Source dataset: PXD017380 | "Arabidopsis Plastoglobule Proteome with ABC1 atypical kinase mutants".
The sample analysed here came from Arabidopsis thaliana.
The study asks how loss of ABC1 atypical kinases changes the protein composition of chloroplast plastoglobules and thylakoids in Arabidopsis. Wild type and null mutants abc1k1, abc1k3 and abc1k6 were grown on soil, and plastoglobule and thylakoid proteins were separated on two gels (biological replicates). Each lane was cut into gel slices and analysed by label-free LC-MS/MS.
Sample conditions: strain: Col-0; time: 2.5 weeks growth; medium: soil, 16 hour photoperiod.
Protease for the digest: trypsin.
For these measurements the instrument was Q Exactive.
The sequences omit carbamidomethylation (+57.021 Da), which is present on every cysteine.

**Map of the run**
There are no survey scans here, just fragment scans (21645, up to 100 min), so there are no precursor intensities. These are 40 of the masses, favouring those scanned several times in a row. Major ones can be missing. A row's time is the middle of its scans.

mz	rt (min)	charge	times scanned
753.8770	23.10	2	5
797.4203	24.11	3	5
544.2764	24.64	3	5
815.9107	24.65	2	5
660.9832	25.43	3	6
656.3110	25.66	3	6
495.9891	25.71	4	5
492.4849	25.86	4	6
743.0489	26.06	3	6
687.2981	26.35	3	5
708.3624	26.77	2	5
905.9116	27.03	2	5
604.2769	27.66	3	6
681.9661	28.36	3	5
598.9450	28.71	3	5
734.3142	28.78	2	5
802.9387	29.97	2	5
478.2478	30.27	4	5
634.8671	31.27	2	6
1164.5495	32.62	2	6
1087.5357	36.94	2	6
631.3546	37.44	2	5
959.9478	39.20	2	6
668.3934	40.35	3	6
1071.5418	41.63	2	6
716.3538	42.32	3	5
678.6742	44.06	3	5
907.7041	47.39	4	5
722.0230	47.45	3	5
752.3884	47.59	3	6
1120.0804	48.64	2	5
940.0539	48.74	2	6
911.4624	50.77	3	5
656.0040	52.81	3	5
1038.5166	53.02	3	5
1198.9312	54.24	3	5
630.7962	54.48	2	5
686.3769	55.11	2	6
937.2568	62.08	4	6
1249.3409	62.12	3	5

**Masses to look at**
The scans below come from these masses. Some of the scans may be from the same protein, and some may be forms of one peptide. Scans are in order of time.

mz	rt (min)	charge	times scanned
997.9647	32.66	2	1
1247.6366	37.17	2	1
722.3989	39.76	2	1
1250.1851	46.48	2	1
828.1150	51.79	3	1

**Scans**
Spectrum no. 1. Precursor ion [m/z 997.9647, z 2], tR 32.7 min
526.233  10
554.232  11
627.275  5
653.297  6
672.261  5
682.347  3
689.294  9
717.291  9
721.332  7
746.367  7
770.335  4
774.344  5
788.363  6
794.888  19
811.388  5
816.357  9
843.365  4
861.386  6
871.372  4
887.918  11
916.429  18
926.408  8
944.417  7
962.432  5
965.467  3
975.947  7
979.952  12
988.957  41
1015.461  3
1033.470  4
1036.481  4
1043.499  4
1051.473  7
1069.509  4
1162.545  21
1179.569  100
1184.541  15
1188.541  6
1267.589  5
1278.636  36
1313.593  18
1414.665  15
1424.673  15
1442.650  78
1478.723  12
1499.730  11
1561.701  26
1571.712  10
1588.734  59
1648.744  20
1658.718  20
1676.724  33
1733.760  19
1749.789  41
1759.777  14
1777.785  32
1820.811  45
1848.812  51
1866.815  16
Best candidate: YGGEFYVPRDEEFSTAK
How sure: high
Fragment matches:
* 526.23 = a5
* 554.23 = b5
* 627.28 = PRDEE internal
* 682.35 = y6
* 689.29 = a6
* 717.29 = b6
* 774.34 = PRDEEF internal
* 788.36 = a7
* 794.89 = y13^2
* 811.39 = y7
* 816.36 = b7
* 887.92 = y15^2
* 916.43 = y16^2
* 926.41 = y8
* 988.96 = p-18^2
* 1069.51 = b9
* 1162.55 = y10-17
* 1179.57 = y10
* 1184.54 = b10
* 1278.64 = y11
* 1313.59 = b11
* 1424.67 = y12-17
* 1442.65 = b12
* 1658.72 = b14-18
* 1676.72 = b14
* 1749.79 = a15
* 1759.78 = b15-18
* 1777.79 = b15
* 1820.81 = a16
* 1848.81 = b16

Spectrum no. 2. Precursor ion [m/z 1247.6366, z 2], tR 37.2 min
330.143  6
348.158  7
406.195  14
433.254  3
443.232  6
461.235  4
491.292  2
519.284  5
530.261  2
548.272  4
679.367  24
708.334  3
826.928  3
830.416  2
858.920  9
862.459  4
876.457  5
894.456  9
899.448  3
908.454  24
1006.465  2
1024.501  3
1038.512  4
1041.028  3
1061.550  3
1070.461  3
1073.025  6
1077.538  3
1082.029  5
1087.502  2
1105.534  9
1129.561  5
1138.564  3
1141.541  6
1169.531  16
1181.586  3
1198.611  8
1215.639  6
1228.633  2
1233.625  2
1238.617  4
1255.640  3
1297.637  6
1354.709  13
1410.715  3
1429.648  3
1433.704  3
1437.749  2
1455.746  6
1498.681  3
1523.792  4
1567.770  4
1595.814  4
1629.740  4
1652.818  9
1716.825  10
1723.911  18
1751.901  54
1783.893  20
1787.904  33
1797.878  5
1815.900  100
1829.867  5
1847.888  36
Best candidate: YELLKPTSEHGVTGM[+15.9949]GVPYSISI
How sure: high
Fragment matches:
* 330.14 = PYS-18 internal
* 348.16 = PYS internal
* 406.20 = b3
* 491.29 = a4
* 519.28 = b4
* 548.27 = PYSIS internal
* 679.37 = y6
* 830.42 = b15^2
* 858.92 = b16^2
* 899.45 = b17-18^2
* 908.45 = b17^2
* 1038.51 = b19^2
* 1061.55 = b9
* 1073.03 = b20-18^2
* 1082.03 = b20^2
* 1129.56 = b21-18^2
* 1138.56 = b21^2
* 1181.59 = b10-17
* 1198.61 = b10
* 1215.64 = p-64^2
* 1238.62 = p-18^2
* 1255.64 = b11
* 1354.71 = b12
* 1433.70 = y14
* 1437.75 = b13-18
* 1455.75 = b13
* 1595.81 = b15-64
* 1716.83 = b16
* 1751.90 = b17-64
* 1783.89 = y18-64
* 1787.90 = a17
* 1797.88 = b17-18
* 1815.90 = b17
* 1829.87 = y18-18
* 1847.89 = y18

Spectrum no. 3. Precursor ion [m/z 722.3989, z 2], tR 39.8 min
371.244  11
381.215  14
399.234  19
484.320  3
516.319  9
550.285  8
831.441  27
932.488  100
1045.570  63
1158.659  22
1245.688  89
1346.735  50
Best candidate: PTSLITWEIVER
How sure: high
Fragment matches:
* 381.22 = b4-18
* 516.32 = y4
* 831.44 = y6
* 932.49 = y7
* 1045.57 = y8
* 1158.66 = y9
* 1245.69 = y10
* 1346.74 = y11

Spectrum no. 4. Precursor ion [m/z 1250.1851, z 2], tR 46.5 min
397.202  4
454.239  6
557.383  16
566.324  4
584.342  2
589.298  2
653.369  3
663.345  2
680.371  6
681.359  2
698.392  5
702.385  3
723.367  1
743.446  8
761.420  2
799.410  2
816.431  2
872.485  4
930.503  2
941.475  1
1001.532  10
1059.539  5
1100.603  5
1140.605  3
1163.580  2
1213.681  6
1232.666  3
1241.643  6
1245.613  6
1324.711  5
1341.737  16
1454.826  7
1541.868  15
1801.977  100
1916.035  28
Best candidate: QTLAGLNPYSIQLVEEWPLISK
How sure: fairly high
Fragment matches:
* 397.20 = b4-17
* 566.32 = b6-18
* 584.34 = b6
* 589.30 = PYSIQ internal
* 680.37 = b7-18
* 681.36 = b7-17
* 698.39 = b7
* 702.39 = PYSIQL internal
* 743.45 = y6
* 872.49 = y7
* 941.48 = b9-17
* 1001.53 = y8
* 1100.60 = y9
* 1140.61 = b11-18
* 1213.68 = y10
* 1324.71 = y11-17
* 1341.74 = y11
* 1454.83 = y12
* 1541.87 = y13
* 1801.98 = y15
* 1916.04 = y16

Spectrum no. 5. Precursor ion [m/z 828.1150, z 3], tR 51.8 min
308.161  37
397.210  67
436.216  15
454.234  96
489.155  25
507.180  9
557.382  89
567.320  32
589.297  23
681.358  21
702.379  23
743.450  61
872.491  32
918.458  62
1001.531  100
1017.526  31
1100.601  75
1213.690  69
Relative to scan 4, the neutral mass is about 17.03 Da lighter. Recurring here: scan 4's y6, y7, y8, y9 and y10. Shifted by that mass: scan 4's b6 to 567.32, b7 to 681.36.
Best candidate: [-17.0265]-QTLAGLNPYSIQLVEEWPLISK
How sure: fairly high
Fragment matches:
* 308.16 = b3-18
* 397.21 = b4
* 436.22 = b5-18
* 454.23 = b5
* 567.32 = b6
* 589.30 = PYSIQ internal
* 681.36 = b7
* 743.45 = y6
* 872.49 = y7
* 1001.53 = y8
* 1100.60 = y9
* 1213.69 = y10

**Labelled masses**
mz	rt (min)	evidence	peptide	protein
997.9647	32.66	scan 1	YGGEFYVPRDEEFSTAK	LOX2
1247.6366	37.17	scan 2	YELLKPTSEHGVTGM[+15.9949]GVPYSISI	LOX2
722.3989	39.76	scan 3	PTSLITWEIVER	LOX2
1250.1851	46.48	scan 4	QTLAGLNPYSIQLVEEWPLISK	LOX2
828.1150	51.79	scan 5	[-17.0265]-QTLAGLNPYSIQLVEEWPLISK	LOX2

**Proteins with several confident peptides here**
- Scans 1, 2, 3, 4 and 5: 4 peptides of Lipoxygenase 2, chloroplastic (LOX2, P38418). These scans cover residues 291-307, 403-424, 433-444 and 874-896 of its 896 residues.